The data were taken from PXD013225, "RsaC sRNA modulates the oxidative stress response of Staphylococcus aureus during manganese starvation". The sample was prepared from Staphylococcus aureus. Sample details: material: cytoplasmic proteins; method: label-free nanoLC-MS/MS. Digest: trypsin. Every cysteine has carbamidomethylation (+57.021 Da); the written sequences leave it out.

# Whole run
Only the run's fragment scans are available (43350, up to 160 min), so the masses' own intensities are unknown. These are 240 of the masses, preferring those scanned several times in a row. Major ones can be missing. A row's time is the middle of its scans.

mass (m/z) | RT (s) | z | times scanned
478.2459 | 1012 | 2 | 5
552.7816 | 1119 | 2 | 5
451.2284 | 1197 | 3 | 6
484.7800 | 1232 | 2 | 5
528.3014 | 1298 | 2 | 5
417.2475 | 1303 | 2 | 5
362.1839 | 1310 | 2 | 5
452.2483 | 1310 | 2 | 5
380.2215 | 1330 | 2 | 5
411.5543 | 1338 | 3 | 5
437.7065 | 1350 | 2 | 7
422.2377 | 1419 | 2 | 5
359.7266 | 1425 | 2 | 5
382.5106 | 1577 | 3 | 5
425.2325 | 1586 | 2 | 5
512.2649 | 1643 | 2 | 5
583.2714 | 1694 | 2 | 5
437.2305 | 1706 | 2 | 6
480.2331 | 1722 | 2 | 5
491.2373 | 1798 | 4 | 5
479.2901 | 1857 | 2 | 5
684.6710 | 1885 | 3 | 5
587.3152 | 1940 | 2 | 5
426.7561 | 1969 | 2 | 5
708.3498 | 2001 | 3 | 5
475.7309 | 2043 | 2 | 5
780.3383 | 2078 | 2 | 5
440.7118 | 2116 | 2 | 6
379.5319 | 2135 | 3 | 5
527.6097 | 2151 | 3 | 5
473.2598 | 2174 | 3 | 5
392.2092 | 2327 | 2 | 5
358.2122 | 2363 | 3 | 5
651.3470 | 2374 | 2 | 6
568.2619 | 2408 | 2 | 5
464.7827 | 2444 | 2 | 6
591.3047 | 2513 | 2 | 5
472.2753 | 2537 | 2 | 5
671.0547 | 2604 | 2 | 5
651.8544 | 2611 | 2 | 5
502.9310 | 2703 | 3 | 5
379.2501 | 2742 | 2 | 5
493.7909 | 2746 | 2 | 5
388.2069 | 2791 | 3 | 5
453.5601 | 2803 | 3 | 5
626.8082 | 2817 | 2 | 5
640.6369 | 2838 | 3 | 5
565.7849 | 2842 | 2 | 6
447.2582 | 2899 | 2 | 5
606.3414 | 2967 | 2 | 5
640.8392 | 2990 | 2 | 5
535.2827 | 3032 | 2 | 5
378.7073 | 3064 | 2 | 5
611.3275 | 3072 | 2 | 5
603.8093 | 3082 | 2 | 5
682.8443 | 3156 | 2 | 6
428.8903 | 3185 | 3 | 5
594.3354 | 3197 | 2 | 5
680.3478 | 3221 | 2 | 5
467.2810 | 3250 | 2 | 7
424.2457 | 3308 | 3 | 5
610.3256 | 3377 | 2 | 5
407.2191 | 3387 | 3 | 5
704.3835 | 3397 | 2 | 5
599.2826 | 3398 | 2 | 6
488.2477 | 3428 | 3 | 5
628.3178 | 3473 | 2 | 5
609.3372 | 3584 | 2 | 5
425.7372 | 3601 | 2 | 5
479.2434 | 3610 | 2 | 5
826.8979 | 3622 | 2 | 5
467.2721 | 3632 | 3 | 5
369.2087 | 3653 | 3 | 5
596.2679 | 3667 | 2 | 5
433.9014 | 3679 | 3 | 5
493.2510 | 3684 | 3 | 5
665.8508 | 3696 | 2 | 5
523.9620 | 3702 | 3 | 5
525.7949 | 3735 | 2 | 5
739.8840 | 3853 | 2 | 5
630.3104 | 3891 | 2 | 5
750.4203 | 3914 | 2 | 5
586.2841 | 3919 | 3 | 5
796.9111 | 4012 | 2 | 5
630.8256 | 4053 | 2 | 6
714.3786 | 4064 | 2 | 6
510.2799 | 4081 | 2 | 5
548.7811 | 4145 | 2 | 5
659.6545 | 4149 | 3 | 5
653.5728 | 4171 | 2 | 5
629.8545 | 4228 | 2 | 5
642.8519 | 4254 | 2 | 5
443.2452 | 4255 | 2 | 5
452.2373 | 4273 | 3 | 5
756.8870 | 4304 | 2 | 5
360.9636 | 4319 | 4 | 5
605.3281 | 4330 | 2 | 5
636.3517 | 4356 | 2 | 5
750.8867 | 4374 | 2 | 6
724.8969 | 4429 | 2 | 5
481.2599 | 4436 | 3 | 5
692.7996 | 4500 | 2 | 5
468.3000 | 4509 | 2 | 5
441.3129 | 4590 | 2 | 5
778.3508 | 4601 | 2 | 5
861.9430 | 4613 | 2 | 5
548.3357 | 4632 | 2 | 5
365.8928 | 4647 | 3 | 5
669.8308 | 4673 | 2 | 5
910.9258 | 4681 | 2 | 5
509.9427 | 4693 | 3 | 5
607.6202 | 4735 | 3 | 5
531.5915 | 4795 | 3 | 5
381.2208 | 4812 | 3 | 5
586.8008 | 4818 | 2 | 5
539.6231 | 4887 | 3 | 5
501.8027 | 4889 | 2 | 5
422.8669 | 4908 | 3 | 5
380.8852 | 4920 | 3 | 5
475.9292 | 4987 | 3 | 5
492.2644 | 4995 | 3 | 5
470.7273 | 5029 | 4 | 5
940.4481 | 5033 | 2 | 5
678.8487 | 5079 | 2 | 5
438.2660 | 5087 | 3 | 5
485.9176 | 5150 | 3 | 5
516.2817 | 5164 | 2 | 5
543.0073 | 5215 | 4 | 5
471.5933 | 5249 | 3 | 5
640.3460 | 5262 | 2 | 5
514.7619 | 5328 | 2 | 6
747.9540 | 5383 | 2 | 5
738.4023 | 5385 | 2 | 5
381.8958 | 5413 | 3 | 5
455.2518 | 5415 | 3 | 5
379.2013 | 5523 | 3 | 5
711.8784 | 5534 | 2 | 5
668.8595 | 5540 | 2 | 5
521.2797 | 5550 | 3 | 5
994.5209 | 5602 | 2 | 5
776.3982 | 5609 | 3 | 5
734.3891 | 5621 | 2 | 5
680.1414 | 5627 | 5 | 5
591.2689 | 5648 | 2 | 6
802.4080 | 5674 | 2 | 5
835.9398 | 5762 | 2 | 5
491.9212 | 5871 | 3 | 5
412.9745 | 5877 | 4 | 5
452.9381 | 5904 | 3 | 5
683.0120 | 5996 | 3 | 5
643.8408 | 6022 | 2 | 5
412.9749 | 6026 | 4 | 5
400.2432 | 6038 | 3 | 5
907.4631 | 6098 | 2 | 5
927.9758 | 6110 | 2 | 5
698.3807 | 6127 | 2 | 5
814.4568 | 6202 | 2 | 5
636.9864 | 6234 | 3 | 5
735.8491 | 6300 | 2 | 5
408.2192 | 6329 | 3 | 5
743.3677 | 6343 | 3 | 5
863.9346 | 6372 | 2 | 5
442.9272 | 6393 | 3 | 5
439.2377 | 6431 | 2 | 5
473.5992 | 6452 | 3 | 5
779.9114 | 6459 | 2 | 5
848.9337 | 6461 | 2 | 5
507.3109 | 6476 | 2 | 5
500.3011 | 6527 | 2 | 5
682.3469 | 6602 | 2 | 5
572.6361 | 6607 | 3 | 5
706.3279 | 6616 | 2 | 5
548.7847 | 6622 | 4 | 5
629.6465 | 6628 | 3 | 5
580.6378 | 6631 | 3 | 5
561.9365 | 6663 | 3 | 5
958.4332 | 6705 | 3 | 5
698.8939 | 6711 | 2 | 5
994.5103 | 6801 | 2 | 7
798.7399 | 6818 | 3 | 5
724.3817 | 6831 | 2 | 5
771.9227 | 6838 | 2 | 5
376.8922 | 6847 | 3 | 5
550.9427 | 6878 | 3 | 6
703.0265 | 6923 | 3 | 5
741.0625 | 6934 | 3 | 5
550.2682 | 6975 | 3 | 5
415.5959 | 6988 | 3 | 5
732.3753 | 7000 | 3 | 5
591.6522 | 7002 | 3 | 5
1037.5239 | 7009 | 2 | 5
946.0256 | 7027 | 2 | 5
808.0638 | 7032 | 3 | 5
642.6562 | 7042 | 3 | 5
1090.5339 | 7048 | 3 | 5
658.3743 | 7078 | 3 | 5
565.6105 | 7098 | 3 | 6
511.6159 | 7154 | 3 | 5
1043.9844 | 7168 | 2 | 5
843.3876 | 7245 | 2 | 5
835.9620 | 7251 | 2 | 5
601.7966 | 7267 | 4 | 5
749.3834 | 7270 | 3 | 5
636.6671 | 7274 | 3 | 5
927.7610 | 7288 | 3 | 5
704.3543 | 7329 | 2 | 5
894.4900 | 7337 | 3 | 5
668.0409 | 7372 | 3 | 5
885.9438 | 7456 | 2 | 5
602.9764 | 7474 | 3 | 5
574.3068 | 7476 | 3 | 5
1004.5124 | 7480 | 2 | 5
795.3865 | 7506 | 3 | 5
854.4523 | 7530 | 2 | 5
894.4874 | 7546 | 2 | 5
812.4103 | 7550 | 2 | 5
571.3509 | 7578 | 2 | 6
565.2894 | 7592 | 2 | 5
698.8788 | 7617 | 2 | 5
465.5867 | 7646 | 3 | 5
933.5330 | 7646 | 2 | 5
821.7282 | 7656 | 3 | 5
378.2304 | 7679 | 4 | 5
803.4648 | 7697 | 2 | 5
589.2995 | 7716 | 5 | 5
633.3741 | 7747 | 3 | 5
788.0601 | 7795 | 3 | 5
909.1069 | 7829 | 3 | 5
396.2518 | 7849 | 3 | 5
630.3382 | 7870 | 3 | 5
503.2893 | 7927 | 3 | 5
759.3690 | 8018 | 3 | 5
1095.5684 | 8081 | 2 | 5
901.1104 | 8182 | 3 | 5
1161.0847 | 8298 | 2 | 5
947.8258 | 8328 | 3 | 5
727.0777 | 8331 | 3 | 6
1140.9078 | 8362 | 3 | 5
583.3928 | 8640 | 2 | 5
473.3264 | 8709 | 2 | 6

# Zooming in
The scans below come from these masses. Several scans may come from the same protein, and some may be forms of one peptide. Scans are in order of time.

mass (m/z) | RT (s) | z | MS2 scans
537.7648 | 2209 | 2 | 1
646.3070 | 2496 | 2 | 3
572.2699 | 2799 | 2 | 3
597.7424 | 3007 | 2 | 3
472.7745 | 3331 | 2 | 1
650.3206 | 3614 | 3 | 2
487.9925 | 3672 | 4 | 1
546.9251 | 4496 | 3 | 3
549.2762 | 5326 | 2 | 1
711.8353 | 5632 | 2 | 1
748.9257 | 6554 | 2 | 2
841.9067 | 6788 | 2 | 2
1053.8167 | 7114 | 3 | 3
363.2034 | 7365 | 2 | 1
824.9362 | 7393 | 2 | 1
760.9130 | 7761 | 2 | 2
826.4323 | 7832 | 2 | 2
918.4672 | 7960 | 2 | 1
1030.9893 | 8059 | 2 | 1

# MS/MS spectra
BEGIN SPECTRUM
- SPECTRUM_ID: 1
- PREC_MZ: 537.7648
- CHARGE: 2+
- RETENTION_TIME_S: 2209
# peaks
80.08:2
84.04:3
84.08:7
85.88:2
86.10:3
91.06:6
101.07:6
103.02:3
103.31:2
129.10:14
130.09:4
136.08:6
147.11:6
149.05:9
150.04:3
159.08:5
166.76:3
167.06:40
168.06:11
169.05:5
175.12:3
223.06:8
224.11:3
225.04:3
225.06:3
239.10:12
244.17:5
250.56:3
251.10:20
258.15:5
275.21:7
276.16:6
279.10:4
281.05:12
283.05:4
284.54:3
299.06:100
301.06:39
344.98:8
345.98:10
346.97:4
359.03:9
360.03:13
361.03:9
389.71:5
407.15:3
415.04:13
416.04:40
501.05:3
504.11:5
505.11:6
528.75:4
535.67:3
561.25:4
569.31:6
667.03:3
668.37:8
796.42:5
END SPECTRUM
Best candidate: DYQVSHTPK [fairly high, 90%]
From: N-acetylmuramoyl-L-alanine amidase (CNH36_14845, A0AAQ1CIB4)
Assignments: imm(Q-17) = 84.04; imm(K-17) = 84.08; imm(Q) = 101.07; y1-18 = 129.10; y1-17 = 130.09; imm(Y) = 136.08; y1 = 147.11; y2 = 244.17; a2 = 251.10; b2 = 279.10; y7-18^2 = 389.71; b3 = 407.15; parent-18^2 = 528.75; y5 = 569.31; y6 = 668.37; y7 = 796.42

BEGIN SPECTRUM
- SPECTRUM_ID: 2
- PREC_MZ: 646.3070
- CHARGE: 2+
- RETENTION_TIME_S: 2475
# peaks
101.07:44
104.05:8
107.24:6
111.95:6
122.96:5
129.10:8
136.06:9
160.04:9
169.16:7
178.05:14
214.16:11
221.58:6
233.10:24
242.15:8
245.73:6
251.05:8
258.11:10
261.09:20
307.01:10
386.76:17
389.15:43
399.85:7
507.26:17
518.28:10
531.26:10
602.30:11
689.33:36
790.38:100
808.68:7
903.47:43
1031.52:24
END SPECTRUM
Best candidate: MEQITSAQNNR [high, 99%]
From: RNA methyltransferase (spoU, A0A0D6HSH1)
Assignments: imm(Q) = 101.07; imm(M) = 104.05; internal QI-28 = 214.16; a2 = 233.10; internal QI = 242.15; internal EQ = 258.11; b2 = 261.09; b3 = 389.15; y9-18^2 = 507.26; y4 = 531.26; y5 = 602.30; y6 = 689.33; y7 = 790.38; y8 = 903.47; y9 = 1031.52

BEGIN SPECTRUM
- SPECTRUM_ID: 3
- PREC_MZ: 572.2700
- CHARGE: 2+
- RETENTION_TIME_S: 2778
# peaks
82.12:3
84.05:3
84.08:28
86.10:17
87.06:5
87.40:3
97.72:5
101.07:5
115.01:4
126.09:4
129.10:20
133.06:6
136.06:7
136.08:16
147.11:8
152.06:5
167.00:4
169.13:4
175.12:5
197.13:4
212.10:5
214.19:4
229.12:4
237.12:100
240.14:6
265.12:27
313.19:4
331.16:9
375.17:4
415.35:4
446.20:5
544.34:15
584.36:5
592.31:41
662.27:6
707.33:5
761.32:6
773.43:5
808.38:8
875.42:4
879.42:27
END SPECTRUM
Best candidate: TYATDPNYAK [high, 99%]
From: N-acetylmuramoyl-L-alanine amidase (CNH36_14845, A0AAQ1CIB4)
Assignments: imm(K-17) = 84.08; imm(N) = 87.06; y1-18 = 129.10; imm(Y) = 136.08; y1 = 147.11; internal PN = 212.10; a2 = 237.12; b2 = 265.12; internal PNY = 375.17; y5 = 592.31; y7 = 808.38; y8 = 879.42

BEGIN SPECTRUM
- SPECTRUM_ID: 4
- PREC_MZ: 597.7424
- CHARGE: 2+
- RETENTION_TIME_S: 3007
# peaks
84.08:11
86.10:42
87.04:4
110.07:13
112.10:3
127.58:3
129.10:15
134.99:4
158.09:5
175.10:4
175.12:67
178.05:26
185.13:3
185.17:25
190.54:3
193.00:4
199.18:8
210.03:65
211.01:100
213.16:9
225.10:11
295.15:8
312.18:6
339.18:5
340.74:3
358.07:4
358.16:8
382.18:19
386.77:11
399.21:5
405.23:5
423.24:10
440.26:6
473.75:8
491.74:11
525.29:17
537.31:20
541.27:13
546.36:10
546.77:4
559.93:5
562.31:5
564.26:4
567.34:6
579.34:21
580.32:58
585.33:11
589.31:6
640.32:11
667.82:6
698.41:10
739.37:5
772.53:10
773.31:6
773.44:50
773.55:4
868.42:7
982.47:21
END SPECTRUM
Best candidate: no peptide assigned

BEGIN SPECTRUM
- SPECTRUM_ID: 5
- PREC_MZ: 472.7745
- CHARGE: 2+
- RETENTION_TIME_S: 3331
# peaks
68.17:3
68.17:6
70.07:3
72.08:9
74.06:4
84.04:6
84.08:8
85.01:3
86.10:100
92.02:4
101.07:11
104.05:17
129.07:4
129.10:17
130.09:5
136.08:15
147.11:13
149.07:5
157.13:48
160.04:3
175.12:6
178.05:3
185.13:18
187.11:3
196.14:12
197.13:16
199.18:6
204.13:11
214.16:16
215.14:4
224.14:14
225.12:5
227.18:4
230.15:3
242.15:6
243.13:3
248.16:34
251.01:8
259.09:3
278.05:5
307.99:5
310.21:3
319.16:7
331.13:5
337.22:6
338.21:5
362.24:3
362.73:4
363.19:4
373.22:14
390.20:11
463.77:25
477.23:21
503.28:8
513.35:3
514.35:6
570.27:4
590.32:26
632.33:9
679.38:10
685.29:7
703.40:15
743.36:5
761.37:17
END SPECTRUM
Best candidate: QLIINDTK [high, 99%]
From: Diaminopimelate decarboxylase (lysA, A0A0H3JRG1)
Assignments: imm(T) = 74.06; imm(Q-17) = 84.04; imm(K-17) = 84.08; imm(L/I) = 86.10; a1 = 101.07; y1-18 = 129.10; y1-17 = 130.09; y1 = 147.11; internal LI-28 = 199.18; a2 = 214.16; b2-18 = 224.14; b2-17 = 225.12; internal LI = 227.18; y2-18 = 230.15; b2 = 242.15; y2 = 248.16; internal NDT = 331.13; b3-18 = 337.22; b3-17 = 338.21; y3 = 363.19; parent-18^2 = 463.77; y4 = 477.23; y5 = 590.32; b6-18 = 679.38; y6 = 703.40
Further peaks fit a co-eluting peptide: ALEEIADGK (2+, m/z 473.25): b2 = 185.13; y2 = 204.13; y3 = 319.16; y4 = 390.20; y5 = 503.28; y6 = 632.33; y7 = 761.37

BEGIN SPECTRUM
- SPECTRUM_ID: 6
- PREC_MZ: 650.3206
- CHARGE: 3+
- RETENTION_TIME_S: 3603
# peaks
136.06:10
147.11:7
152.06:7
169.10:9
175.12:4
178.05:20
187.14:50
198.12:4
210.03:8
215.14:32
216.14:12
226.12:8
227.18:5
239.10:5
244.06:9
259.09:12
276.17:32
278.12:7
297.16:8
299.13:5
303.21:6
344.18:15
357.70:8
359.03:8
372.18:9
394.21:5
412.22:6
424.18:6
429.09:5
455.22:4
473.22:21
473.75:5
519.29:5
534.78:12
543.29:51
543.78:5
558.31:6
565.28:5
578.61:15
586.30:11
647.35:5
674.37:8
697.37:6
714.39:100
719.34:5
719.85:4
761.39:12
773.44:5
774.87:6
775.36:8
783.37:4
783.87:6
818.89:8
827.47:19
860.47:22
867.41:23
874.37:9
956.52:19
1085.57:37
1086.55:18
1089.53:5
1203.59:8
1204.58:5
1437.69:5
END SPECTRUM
Best candidate: SKPAQSFNNDVNQKDTR [high, 99%]
From: N-acetylmuramoyl-L-alanine amidase (CNH36_14845, A0AAQ1CIB4)
Assignments: y1 = 175.12; b2-18 = 198.12; b2 = 216.14; y2 = 276.17; y4 = 519.29; y15^3 = 578.61; y5 = 647.35; y12^2 = 719.34; y6 = 761.39; y13-17^2 = 774.87; y13^2 = 783.37; y13^2 13C = 783.87; y14^2 = 818.89; y7 = 860.47; y15^2 = 867.41; y9 = 1089.53; y10 = 1203.59; y12 = 1437.69
Further peaks fit a co-eluting peptide: TLEELPENARK (2+, m/z 650.35): y1 = 147.11; b2 = 215.14; y2 = 303.21; b3 = 344.18; y6 = 714.39; y7 = 827.47; y8 = 956.52; y9 = 1085.57

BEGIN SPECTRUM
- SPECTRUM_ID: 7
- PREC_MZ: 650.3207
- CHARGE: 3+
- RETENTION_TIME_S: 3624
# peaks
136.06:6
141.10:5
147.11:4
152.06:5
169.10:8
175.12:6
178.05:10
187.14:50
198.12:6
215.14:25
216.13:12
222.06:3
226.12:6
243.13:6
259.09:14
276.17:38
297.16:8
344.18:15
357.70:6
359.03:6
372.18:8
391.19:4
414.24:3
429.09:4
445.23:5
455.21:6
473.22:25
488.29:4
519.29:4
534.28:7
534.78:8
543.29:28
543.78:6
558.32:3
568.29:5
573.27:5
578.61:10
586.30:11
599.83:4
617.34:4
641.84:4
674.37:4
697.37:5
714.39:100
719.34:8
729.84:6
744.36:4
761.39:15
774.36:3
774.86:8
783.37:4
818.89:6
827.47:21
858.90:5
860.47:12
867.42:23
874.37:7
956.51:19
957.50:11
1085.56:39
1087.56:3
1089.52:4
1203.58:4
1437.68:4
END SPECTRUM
The same precursor as scan 6 and at about the same time. Recurring here: that scan's y9, y10, y12, y12^2, y13^2, y14^2, y15^2 and y15^3.
Best candidate: SKPAQSFNNDVNQKDTR [high, 99%]
From: N-acetylmuramoyl-L-alanine amidase (CNH36_14845, A0AAQ1CIB4)
Assignments: y1 = 175.12; b2-18 = 198.12; b2 = 216.13; y2 = 276.17; internal PAQ = 297.16; y3 = 391.19; y4 = 519.29; y15^3 = 578.61; y12^2 = 719.34; y6-17 = 744.36; y6 = 761.39; y13-18^2 = 774.36; y13-17^2 = 774.86; y13^2 = 783.37; y14^2 = 818.89; y15-17^2 = 858.90; y7 = 860.47; y15^2 = 867.42; y9 = 1089.52; y10 = 1203.58; y12 = 1437.68
Further peaks fit a co-eluting peptide: TLEELPENARK (2+, m/z 650.35): y1 = 147.11; b2 = 215.14; b3 = 344.18; b4 = 473.22; y4 = 488.29; y5 = 617.34; y6 = 714.39; y7 = 827.47; y8 = 956.51; y9 = 1085.56

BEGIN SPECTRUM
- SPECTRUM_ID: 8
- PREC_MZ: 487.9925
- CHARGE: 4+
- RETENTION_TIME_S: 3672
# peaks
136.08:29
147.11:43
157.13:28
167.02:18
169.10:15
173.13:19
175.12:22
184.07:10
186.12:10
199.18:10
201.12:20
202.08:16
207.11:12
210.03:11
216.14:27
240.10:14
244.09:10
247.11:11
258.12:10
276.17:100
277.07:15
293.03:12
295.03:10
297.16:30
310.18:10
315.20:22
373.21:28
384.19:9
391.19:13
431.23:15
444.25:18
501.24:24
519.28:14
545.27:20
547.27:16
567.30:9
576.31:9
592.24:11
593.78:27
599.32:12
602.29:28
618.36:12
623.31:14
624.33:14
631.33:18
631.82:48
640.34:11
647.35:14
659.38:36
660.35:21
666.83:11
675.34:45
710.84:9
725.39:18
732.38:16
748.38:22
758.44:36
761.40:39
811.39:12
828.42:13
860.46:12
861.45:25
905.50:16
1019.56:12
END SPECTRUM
Same neutral mass as scan 7, in a different charge state. The peaks in common include scan 7's b2, y1, y2, y3, y6 and y7.
Best candidate: SKPAQSFNNDVNQKDTR [high, 99%]
From: N-acetylmuramoyl-L-alanine amidase (CNH36_14845, A0AAQ1CIB4)
Assignments: y1 = 175.12; b2 = 216.14; y2 = 276.17; internal PAQ = 297.16; internal PAQS = 384.19; y3 = 391.19; y9^2 = 545.27; y10-17^2 = 593.78; b6 = 599.32; y10^2 = 602.29; y5 = 647.35; y11-18^2 = 666.83; y12-17^2 = 710.84; y6 = 761.40; y7 = 860.46

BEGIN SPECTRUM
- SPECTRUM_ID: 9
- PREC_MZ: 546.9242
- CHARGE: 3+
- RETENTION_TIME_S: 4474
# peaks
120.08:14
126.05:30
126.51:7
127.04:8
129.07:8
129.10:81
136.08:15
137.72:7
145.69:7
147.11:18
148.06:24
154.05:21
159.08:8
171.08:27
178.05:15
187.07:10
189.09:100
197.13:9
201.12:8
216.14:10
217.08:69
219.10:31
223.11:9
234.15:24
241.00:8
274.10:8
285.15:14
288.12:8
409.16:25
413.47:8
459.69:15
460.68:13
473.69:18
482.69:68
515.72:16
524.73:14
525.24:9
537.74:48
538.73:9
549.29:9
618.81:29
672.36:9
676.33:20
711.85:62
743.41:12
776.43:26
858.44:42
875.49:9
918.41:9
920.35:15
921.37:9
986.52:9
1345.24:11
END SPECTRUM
Best candidate: SEADSYKDATSHLSK [high, 99%]
From: N-acetylmuramoyl-L-alanine amidase (CNH36_14845, A0AAQ1CIB4)
Assignments: y1-18 = 129.10; imm(Y) = 136.08; y1 = 147.11; a2 = 189.09; y2-18 = 216.14; b2 = 217.08; y2 = 234.15; internal ADS = 274.10; b3 = 288.12; y11^2 = 618.81; y6 = 672.36; y12^2 = 676.33; y13^2 = 711.85; y7 = 743.41; y8 = 858.44; y9 = 986.52

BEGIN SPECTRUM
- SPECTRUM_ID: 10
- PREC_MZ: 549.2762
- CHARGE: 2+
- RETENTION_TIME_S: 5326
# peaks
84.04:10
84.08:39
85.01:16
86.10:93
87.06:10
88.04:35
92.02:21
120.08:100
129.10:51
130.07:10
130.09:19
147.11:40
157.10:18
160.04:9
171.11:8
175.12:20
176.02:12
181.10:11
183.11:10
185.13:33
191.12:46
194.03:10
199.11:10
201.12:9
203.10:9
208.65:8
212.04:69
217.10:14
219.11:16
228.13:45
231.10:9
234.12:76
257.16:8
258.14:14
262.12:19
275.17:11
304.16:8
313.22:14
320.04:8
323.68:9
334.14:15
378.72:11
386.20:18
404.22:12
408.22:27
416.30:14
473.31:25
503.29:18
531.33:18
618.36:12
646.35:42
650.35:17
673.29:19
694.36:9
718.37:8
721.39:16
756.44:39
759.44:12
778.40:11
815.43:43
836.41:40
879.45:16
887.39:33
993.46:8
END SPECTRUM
Best candidate: AFTCLQMVK [low, 50%]; AFTCIQMVK [low, 50%]
Leucine and isoleucine cannot be told apart here.
From: Diaminopimelate decarboxylase (lysA, A0A0H3JRG1)
Assignments under the best match: imm(Q-17) = 84.04; imm(K-17) = 84.08; imm(L/I) = 86.10; imm(F) = 120.08; y1-18 = 129.10; y1-17 = 130.09; y1 = 147.11; a2 = 191.12; b2 = 219.11; y5 = 618.36; y6 = 778.40; y7 = 879.45
Further peaks fit a co-eluting peptide: SNERGEVDIDDLKR (3+, m/z 549.28): y1 = 175.12; y3 = 416.30; y4 = 531.33; y5 = 646.35; b6 = 673.29; y6 = 759.44; b8 = 887.39

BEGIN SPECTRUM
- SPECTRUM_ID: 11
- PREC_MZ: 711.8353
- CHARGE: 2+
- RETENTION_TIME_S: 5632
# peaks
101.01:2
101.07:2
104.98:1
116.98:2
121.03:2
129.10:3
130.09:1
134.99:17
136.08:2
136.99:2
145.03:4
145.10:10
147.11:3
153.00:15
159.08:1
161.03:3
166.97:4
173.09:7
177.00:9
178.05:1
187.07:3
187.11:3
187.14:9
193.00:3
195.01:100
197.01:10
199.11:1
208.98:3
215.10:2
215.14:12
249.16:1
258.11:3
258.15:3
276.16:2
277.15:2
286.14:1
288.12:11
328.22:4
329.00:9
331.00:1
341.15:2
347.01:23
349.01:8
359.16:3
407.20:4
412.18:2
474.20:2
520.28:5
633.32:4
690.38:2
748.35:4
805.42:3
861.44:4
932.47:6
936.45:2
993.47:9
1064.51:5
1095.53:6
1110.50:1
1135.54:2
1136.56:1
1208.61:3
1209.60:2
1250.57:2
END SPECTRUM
Best candidate: TADAAGMDAVIMEK [high, 99%]
From: RNA methyltransferase (spoU, A0A0D6HSH1)
Assignments: y1-18 = 129.10; y1-17 = 130.09; a2 = 145.10; y1 = 147.11; b2 = 173.09; internal ADA = 258.11; y2-18 = 258.15; y2 = 276.16; internal DAV = 286.14; b3 = 288.12; b4-18 = 341.15; b4 = 359.16; y3 = 407.20; b5-18 = 412.18; y4 = 520.28; y6 = 690.38; y7 = 805.42; y8 = 936.45; y9 = 993.47; y10 = 1064.51; y11 = 1135.54; y12 = 1250.57

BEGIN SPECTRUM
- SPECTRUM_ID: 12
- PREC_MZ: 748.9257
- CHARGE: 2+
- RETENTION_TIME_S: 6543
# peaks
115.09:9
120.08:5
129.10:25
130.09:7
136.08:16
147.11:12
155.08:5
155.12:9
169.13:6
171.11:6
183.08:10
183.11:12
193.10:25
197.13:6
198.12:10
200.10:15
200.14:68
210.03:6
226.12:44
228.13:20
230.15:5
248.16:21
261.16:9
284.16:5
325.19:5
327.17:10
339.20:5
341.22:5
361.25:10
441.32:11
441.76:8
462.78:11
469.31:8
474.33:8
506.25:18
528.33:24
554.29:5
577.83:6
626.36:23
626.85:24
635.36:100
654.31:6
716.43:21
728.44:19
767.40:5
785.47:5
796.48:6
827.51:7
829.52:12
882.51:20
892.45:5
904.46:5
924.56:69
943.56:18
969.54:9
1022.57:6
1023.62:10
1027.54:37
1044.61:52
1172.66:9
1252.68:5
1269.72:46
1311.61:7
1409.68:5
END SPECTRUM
Best candidate: NLPQTNINQLLTK [high, 99%]
From: N-acetylmuramoyl-L-alanine amidase (CNH36_14845, A0AAQ1CIB4)
Assignments: y1-18 = 129.10; y1-17 = 130.09; y1 = 147.11; internal PQ-28 = 198.12; a2 = 200.14; internal PQ = 226.12; b2 = 228.13; y2-18 = 230.15; y2 = 248.16; b3 = 325.19; internal PQT = 327.17; internal LPQ = 339.20; y3 = 361.25; y4 = 474.33; b5 = 554.29; y10-18^2 = 577.83; y11-18^2 = 626.36; y11-17^2 = 626.85; y11^2 = 635.36; y6 = 716.43; y8 = 943.56; y9 = 1044.61; y10 = 1172.66; y11-17 = 1252.68; y11 = 1269.72
Further peaks fit a co-eluting peptide: VFNREEGDDTLSPGVNQLVR (3+, m/z 749.05): y6 = 728.44; y7 = 785.47; y8 = 882.51; y9 = 969.54

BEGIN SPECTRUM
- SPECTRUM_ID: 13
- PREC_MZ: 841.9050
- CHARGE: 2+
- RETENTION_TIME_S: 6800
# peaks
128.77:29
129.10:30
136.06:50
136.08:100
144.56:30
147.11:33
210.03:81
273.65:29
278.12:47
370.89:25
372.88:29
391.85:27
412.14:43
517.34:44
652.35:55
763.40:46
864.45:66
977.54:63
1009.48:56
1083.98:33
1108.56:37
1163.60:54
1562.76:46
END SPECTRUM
Best candidate: YNQNGELTMDGISLK [high, 99%]
From: Diaminopimelate decarboxylase (lysA, A0A0H3JRG1)
Assignments: y1-18 = 129.10; imm(Y) = 136.08; y1 = 147.11; b2 = 278.12; y5 = 517.34; y7 = 763.40; y8 = 864.45; y9 = 977.54; y11 = 1163.60

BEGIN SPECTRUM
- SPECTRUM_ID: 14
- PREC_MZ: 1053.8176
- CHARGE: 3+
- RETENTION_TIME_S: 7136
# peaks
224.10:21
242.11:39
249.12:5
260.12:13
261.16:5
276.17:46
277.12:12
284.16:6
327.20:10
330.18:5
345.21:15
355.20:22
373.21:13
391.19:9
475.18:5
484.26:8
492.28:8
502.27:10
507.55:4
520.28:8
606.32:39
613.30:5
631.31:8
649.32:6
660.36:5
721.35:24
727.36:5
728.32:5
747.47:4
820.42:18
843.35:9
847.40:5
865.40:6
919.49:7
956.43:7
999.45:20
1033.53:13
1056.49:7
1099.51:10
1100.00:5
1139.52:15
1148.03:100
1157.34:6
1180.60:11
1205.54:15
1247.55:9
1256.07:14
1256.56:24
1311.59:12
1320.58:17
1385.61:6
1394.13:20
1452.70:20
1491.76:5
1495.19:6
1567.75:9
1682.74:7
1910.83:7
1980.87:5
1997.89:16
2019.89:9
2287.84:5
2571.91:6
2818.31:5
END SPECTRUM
Best candidate: ATSLFETDPSISNNDDSGQFNVVDSKDTR [high, 99%]
From: N-acetylmuramoyl-L-alanine amidase (CNH36_14845, A0AAQ1CIB4)
Assignments: b3-18 = 242.11; internal FE-28 = 249.12; b3 = 260.12; internal LF = 261.16; y2 = 276.17; internal FE = 277.12; a4 = 345.21; b4-18 = 355.20; b4 = 373.21; y3 = 391.19; a5 = 492.28; b5-18 = 502.27; b5 = 520.28; y5 = 606.32; internal PSISNN = 613.30; b6-18 = 631.31; b6 = 649.32; y6 = 721.35; y7 = 820.42; b8 = 865.40; y8 = 919.49; y18^2 = 999.45; y9 = 1033.53; y20^2 = 1099.51; y21-17^2 = 1139.52; y21^2 = 1148.03; y10 = 1180.60; y22^2 = 1205.54; y23-17^2 = 1247.55; y23^2 = 1256.07; y23^2 13C = 1256.56; y24-18^2 = 1311.59; y24^2 = 1320.58; y25-17^2 = 1385.61; y25^2 = 1394.13; y13 = 1452.70; y14 = 1567.75; y15 = 1682.74; y17 = 1910.83; y18-17 = 1980.87; y18 = 1997.89

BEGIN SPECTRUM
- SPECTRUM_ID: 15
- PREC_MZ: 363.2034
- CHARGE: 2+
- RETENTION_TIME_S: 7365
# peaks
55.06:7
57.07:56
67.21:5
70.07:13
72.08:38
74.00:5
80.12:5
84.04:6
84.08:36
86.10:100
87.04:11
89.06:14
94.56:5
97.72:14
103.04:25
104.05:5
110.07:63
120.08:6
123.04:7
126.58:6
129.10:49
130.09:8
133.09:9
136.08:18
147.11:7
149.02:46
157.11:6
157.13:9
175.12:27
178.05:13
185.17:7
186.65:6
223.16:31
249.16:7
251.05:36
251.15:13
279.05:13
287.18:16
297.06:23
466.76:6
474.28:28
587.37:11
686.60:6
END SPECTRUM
Best candidate: no reliable match

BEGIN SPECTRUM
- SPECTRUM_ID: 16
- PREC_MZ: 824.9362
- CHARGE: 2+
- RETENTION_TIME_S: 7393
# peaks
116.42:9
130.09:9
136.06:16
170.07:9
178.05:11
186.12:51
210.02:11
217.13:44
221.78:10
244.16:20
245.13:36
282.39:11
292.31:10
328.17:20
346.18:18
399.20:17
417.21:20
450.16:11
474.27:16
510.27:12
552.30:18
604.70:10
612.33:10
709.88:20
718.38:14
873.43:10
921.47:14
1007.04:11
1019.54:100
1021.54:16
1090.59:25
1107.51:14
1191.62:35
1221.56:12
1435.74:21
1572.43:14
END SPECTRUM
Best candidate: NVPFTAPAEGLYLEK [fairly high, 90%]
From: tRNA pseudouridine synthase A (truA, P65848)
Assignments: y1-17 = 130.09; a2 = 186.12; internal PF-28 = 217.13; internal PF = 245.13; internal PFT-18 = 328.17; internal PFT = 346.18; internal PFTA = 417.21; y9^2 = 510.27; y4 = 552.30; y13^2 = 718.38; y9 = 1019.54; y10 = 1090.59; y11 = 1191.62; y13 = 1435.74

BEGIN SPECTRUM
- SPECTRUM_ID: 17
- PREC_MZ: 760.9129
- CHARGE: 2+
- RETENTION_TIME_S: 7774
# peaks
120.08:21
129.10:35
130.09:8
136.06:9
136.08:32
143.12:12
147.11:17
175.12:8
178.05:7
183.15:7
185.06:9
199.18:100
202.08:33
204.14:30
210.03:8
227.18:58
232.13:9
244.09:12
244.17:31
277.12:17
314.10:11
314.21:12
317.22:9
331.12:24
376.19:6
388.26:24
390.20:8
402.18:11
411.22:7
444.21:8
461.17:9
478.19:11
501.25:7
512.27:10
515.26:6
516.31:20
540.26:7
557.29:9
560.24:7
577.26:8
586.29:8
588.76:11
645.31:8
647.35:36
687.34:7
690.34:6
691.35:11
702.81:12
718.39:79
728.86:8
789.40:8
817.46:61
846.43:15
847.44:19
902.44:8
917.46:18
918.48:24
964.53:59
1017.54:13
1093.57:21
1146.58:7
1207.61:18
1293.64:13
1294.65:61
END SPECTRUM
Best candidate: LLSNEFVAMQALGK [high, 99%]
From: NupC/NupG family nucleoside CNT transporter (D7S40_13770, A0A641A439)
Assignments: imm(F) = 120.08; y1-18 = 129.10; y1-17 = 130.09; y1 = 147.11; a2 = 199.18; internal SN = 202.08; y2 = 204.14; b2 = 227.18; internal NE = 244.09; internal EF = 277.12; b3 = 314.21; y3 = 317.22; internal EFV = 376.19; y4 = 388.26; internal AMQA = 402.18; b4-17 = 411.22; internal LSNE = 444.21; internal SNEF = 478.19; y5 = 516.31; b5-17 = 540.26; b5 = 557.29; y6 = 647.35; b6-17 = 687.34; y7 = 718.39; y8 = 817.46; y9 = 964.53; y10 = 1093.57; y11 = 1207.61; y12 = 1294.65

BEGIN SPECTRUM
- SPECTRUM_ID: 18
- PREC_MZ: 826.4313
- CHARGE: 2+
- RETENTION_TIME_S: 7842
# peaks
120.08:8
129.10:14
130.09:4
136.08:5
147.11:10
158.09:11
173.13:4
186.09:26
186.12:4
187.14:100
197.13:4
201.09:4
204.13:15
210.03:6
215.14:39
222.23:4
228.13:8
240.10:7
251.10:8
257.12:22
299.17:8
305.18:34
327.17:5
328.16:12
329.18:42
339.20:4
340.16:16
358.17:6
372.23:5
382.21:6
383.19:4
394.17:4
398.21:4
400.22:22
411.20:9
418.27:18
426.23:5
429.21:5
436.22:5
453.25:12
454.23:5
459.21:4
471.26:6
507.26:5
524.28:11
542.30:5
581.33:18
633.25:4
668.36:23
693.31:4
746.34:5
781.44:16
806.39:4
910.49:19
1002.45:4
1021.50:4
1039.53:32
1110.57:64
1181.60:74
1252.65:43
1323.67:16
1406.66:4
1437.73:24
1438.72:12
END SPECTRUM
Best candidate: TINAAAAEELSYITGK [high, 99%]
From: N-acetylmuramoyl-L-alanine amidase (CNH36_14845, A0AAQ1CIB4)
Assignments: y1-18 = 129.10; y1-17 = 130.09; imm(Y) = 136.08; y1 = 147.11; internal NA-28 = 158.09; internal NA = 186.09; y2-18 = 186.12; a2 = 187.14; b2-18 = 197.13; internal AE = 201.09; y2 = 204.13; b2 = 215.14; internal IN = 228.13; internal SY = 251.10; internal NAA = 257.12; internal INA = 299.17; y3 = 305.18; internal NAAA = 328.16; b3 = 329.18; a4 = 372.23; b4-18 = 382.21; b4-17 = 383.19; b4 = 400.22; y4 = 418.27; b5-18 = 453.25; b5-17 = 454.23; internal EELS = 459.21; b5 = 471.26; b6-18 = 524.28; b6 = 542.30; y5 = 581.33; y6 = 668.36; y7 = 781.44; y8 = 910.49; y9 = 1039.53; y10 = 1110.57; y11 = 1181.60; y12 = 1252.65; y13 = 1323.67; y14 = 1437.73

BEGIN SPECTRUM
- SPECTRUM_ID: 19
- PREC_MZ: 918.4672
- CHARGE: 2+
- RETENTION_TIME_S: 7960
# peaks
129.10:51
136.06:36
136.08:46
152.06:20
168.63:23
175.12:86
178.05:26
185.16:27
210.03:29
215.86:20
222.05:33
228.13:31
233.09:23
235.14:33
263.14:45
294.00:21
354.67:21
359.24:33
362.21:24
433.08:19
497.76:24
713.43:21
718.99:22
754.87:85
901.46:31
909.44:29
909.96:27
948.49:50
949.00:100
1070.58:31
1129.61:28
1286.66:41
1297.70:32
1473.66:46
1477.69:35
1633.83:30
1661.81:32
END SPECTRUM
Best candidate: unknown

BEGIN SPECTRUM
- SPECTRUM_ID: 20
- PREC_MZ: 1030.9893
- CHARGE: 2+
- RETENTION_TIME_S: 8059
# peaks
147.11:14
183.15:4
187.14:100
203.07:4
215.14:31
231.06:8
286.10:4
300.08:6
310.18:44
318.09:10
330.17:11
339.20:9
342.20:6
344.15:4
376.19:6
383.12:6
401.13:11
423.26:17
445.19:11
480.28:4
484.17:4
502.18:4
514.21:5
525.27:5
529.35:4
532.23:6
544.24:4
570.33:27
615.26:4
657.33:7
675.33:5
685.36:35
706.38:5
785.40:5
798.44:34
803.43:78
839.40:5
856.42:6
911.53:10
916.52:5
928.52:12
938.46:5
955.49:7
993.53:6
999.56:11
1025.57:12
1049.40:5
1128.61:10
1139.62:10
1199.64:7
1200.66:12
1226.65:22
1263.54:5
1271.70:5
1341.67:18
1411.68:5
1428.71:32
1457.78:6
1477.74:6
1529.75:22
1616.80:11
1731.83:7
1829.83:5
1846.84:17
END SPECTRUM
Best candidate: TIDDSTSDSNNIIDFIYK [high, 99%]
From: N-acetylmuramoyl-L-alanine amidase (CNH36_14845, A0AAQ1CIB4)
Assignments: y1 = 147.11; a2 = 187.14; internal DS = 203.07; b2 = 215.14; internal DD = 231.06; internal DDS-18 = 300.08; y2 = 310.18; internal DDS = 318.09; b3 = 330.17; internal IID = 342.20; internal IDD = 344.15; internal IDF = 376.19; y3 = 423.26; b4 = 445.19; b5-18 = 514.21; b5 = 532.23; y4 = 570.33; b6-18 = 615.26; y5 = 685.36; y6 = 798.44; y7 = 911.53; y8 = 1025.57; y9 = 1139.62; y10 = 1226.65; b12 = 1263.54; y11 = 1341.67; y12-17 = 1411.68; y12 = 1428.71; y13 = 1529.75; y14 = 1616.80; y15 = 1731.83; y16-17 = 1829.83; y16 = 1846.84
Further peaks fit a co-eluting peptide: AAINENTAAVLVEPIQGEAGINIPPEGYLK (3+, m/z 1031.22): y4 = 480.28; y6 = 706.38; y7 = 803.43; b9 = 856.42; y8 = 916.52; b10 = 955.49; y11 = 1200.66; y12 = 1271.70; y14 = 1457.78

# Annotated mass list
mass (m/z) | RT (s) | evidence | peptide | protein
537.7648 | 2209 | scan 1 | DYQVSHTPK | N-acetylmuramoyl-L-alanine amidase (A0AAQ1CIB4)
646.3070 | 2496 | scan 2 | MEQITSAQNNR | spoU
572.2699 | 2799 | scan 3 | TYATDPNYAK | N-acetylmuramoyl-L-alanine amidase (A0AAQ1CIB4)
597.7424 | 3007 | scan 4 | unassigned | -
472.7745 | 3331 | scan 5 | QLIINDTK | lysA
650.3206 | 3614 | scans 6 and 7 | SKPAQSFNNDVNQKDTR | N-acetylmuramoyl-L-alanine amidase (A0AAQ1CIB4)
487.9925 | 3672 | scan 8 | SKPAQSFNNDVNQKDTR | N-acetylmuramoyl-L-alanine amidase (A0AAQ1CIB4)
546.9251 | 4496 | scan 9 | SEADSYKDATSHLSK | N-acetylmuramoyl-L-alanine amidase (A0AAQ1CIB4)
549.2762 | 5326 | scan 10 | AFTCLQMVK (I or L uncertain) | lysA
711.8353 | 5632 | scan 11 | TADAAGMDAVIMEK | spoU
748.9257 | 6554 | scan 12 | NLPQTNINQLLTK | N-acetylmuramoyl-L-alanine amidase (A0AAQ1CIB4)
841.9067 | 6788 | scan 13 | YNQNGELTMDGISLK | lysA
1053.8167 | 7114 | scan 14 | ATSLFETDPSISNNDDSGQFNVVDSKDTR | N-acetylmuramoyl-L-alanine amidase (A0AAQ1CIB4)
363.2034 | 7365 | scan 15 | unassigned | -
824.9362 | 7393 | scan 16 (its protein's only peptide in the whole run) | NVPFTAPAEGLYLEK | truA (rests on one peptide)
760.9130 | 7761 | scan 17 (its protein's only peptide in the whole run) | LLSNEFVAMQALGK | NupC/NupG family nucleoside CNT transporter (A0A641A439) (rests on one peptide)
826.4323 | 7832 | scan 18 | TINAAAAEELSYITGK | N-acetylmuramoyl-L-alanine amidase (A0AAQ1CIB4)
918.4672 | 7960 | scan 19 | unassigned | -
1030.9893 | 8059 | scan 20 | TIDDSTSDSNNIIDFIYK | N-acetylmuramoyl-L-alanine amidase (A0AAQ1CIB4)

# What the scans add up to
- Scans 1, 3, 6, 7, 8, 9, 12, 14, 18 and 20: 8 peptides of N-acetylmuramoyl-L-alanine amidase (CNH36_14845, A0AAQ1CIB4). These scans cover residues 80-110, 276-321, 433-457, 546-554 and 604-619 of its 619 residues.
- Scans 2 and 11: 2 peptides of RNA methyltransferase (spoU, A0A0D6HSH1). These scans cover residues 1-11 and 125-138 of its 246 residues.
- Scans 5, 10 and 13: 3 peptides of Diaminopimelate decarboxylase (lysA, A0A0H3JRG1). These scans cover residues 5-19, 63-71 and 414-421 of its 421 residues.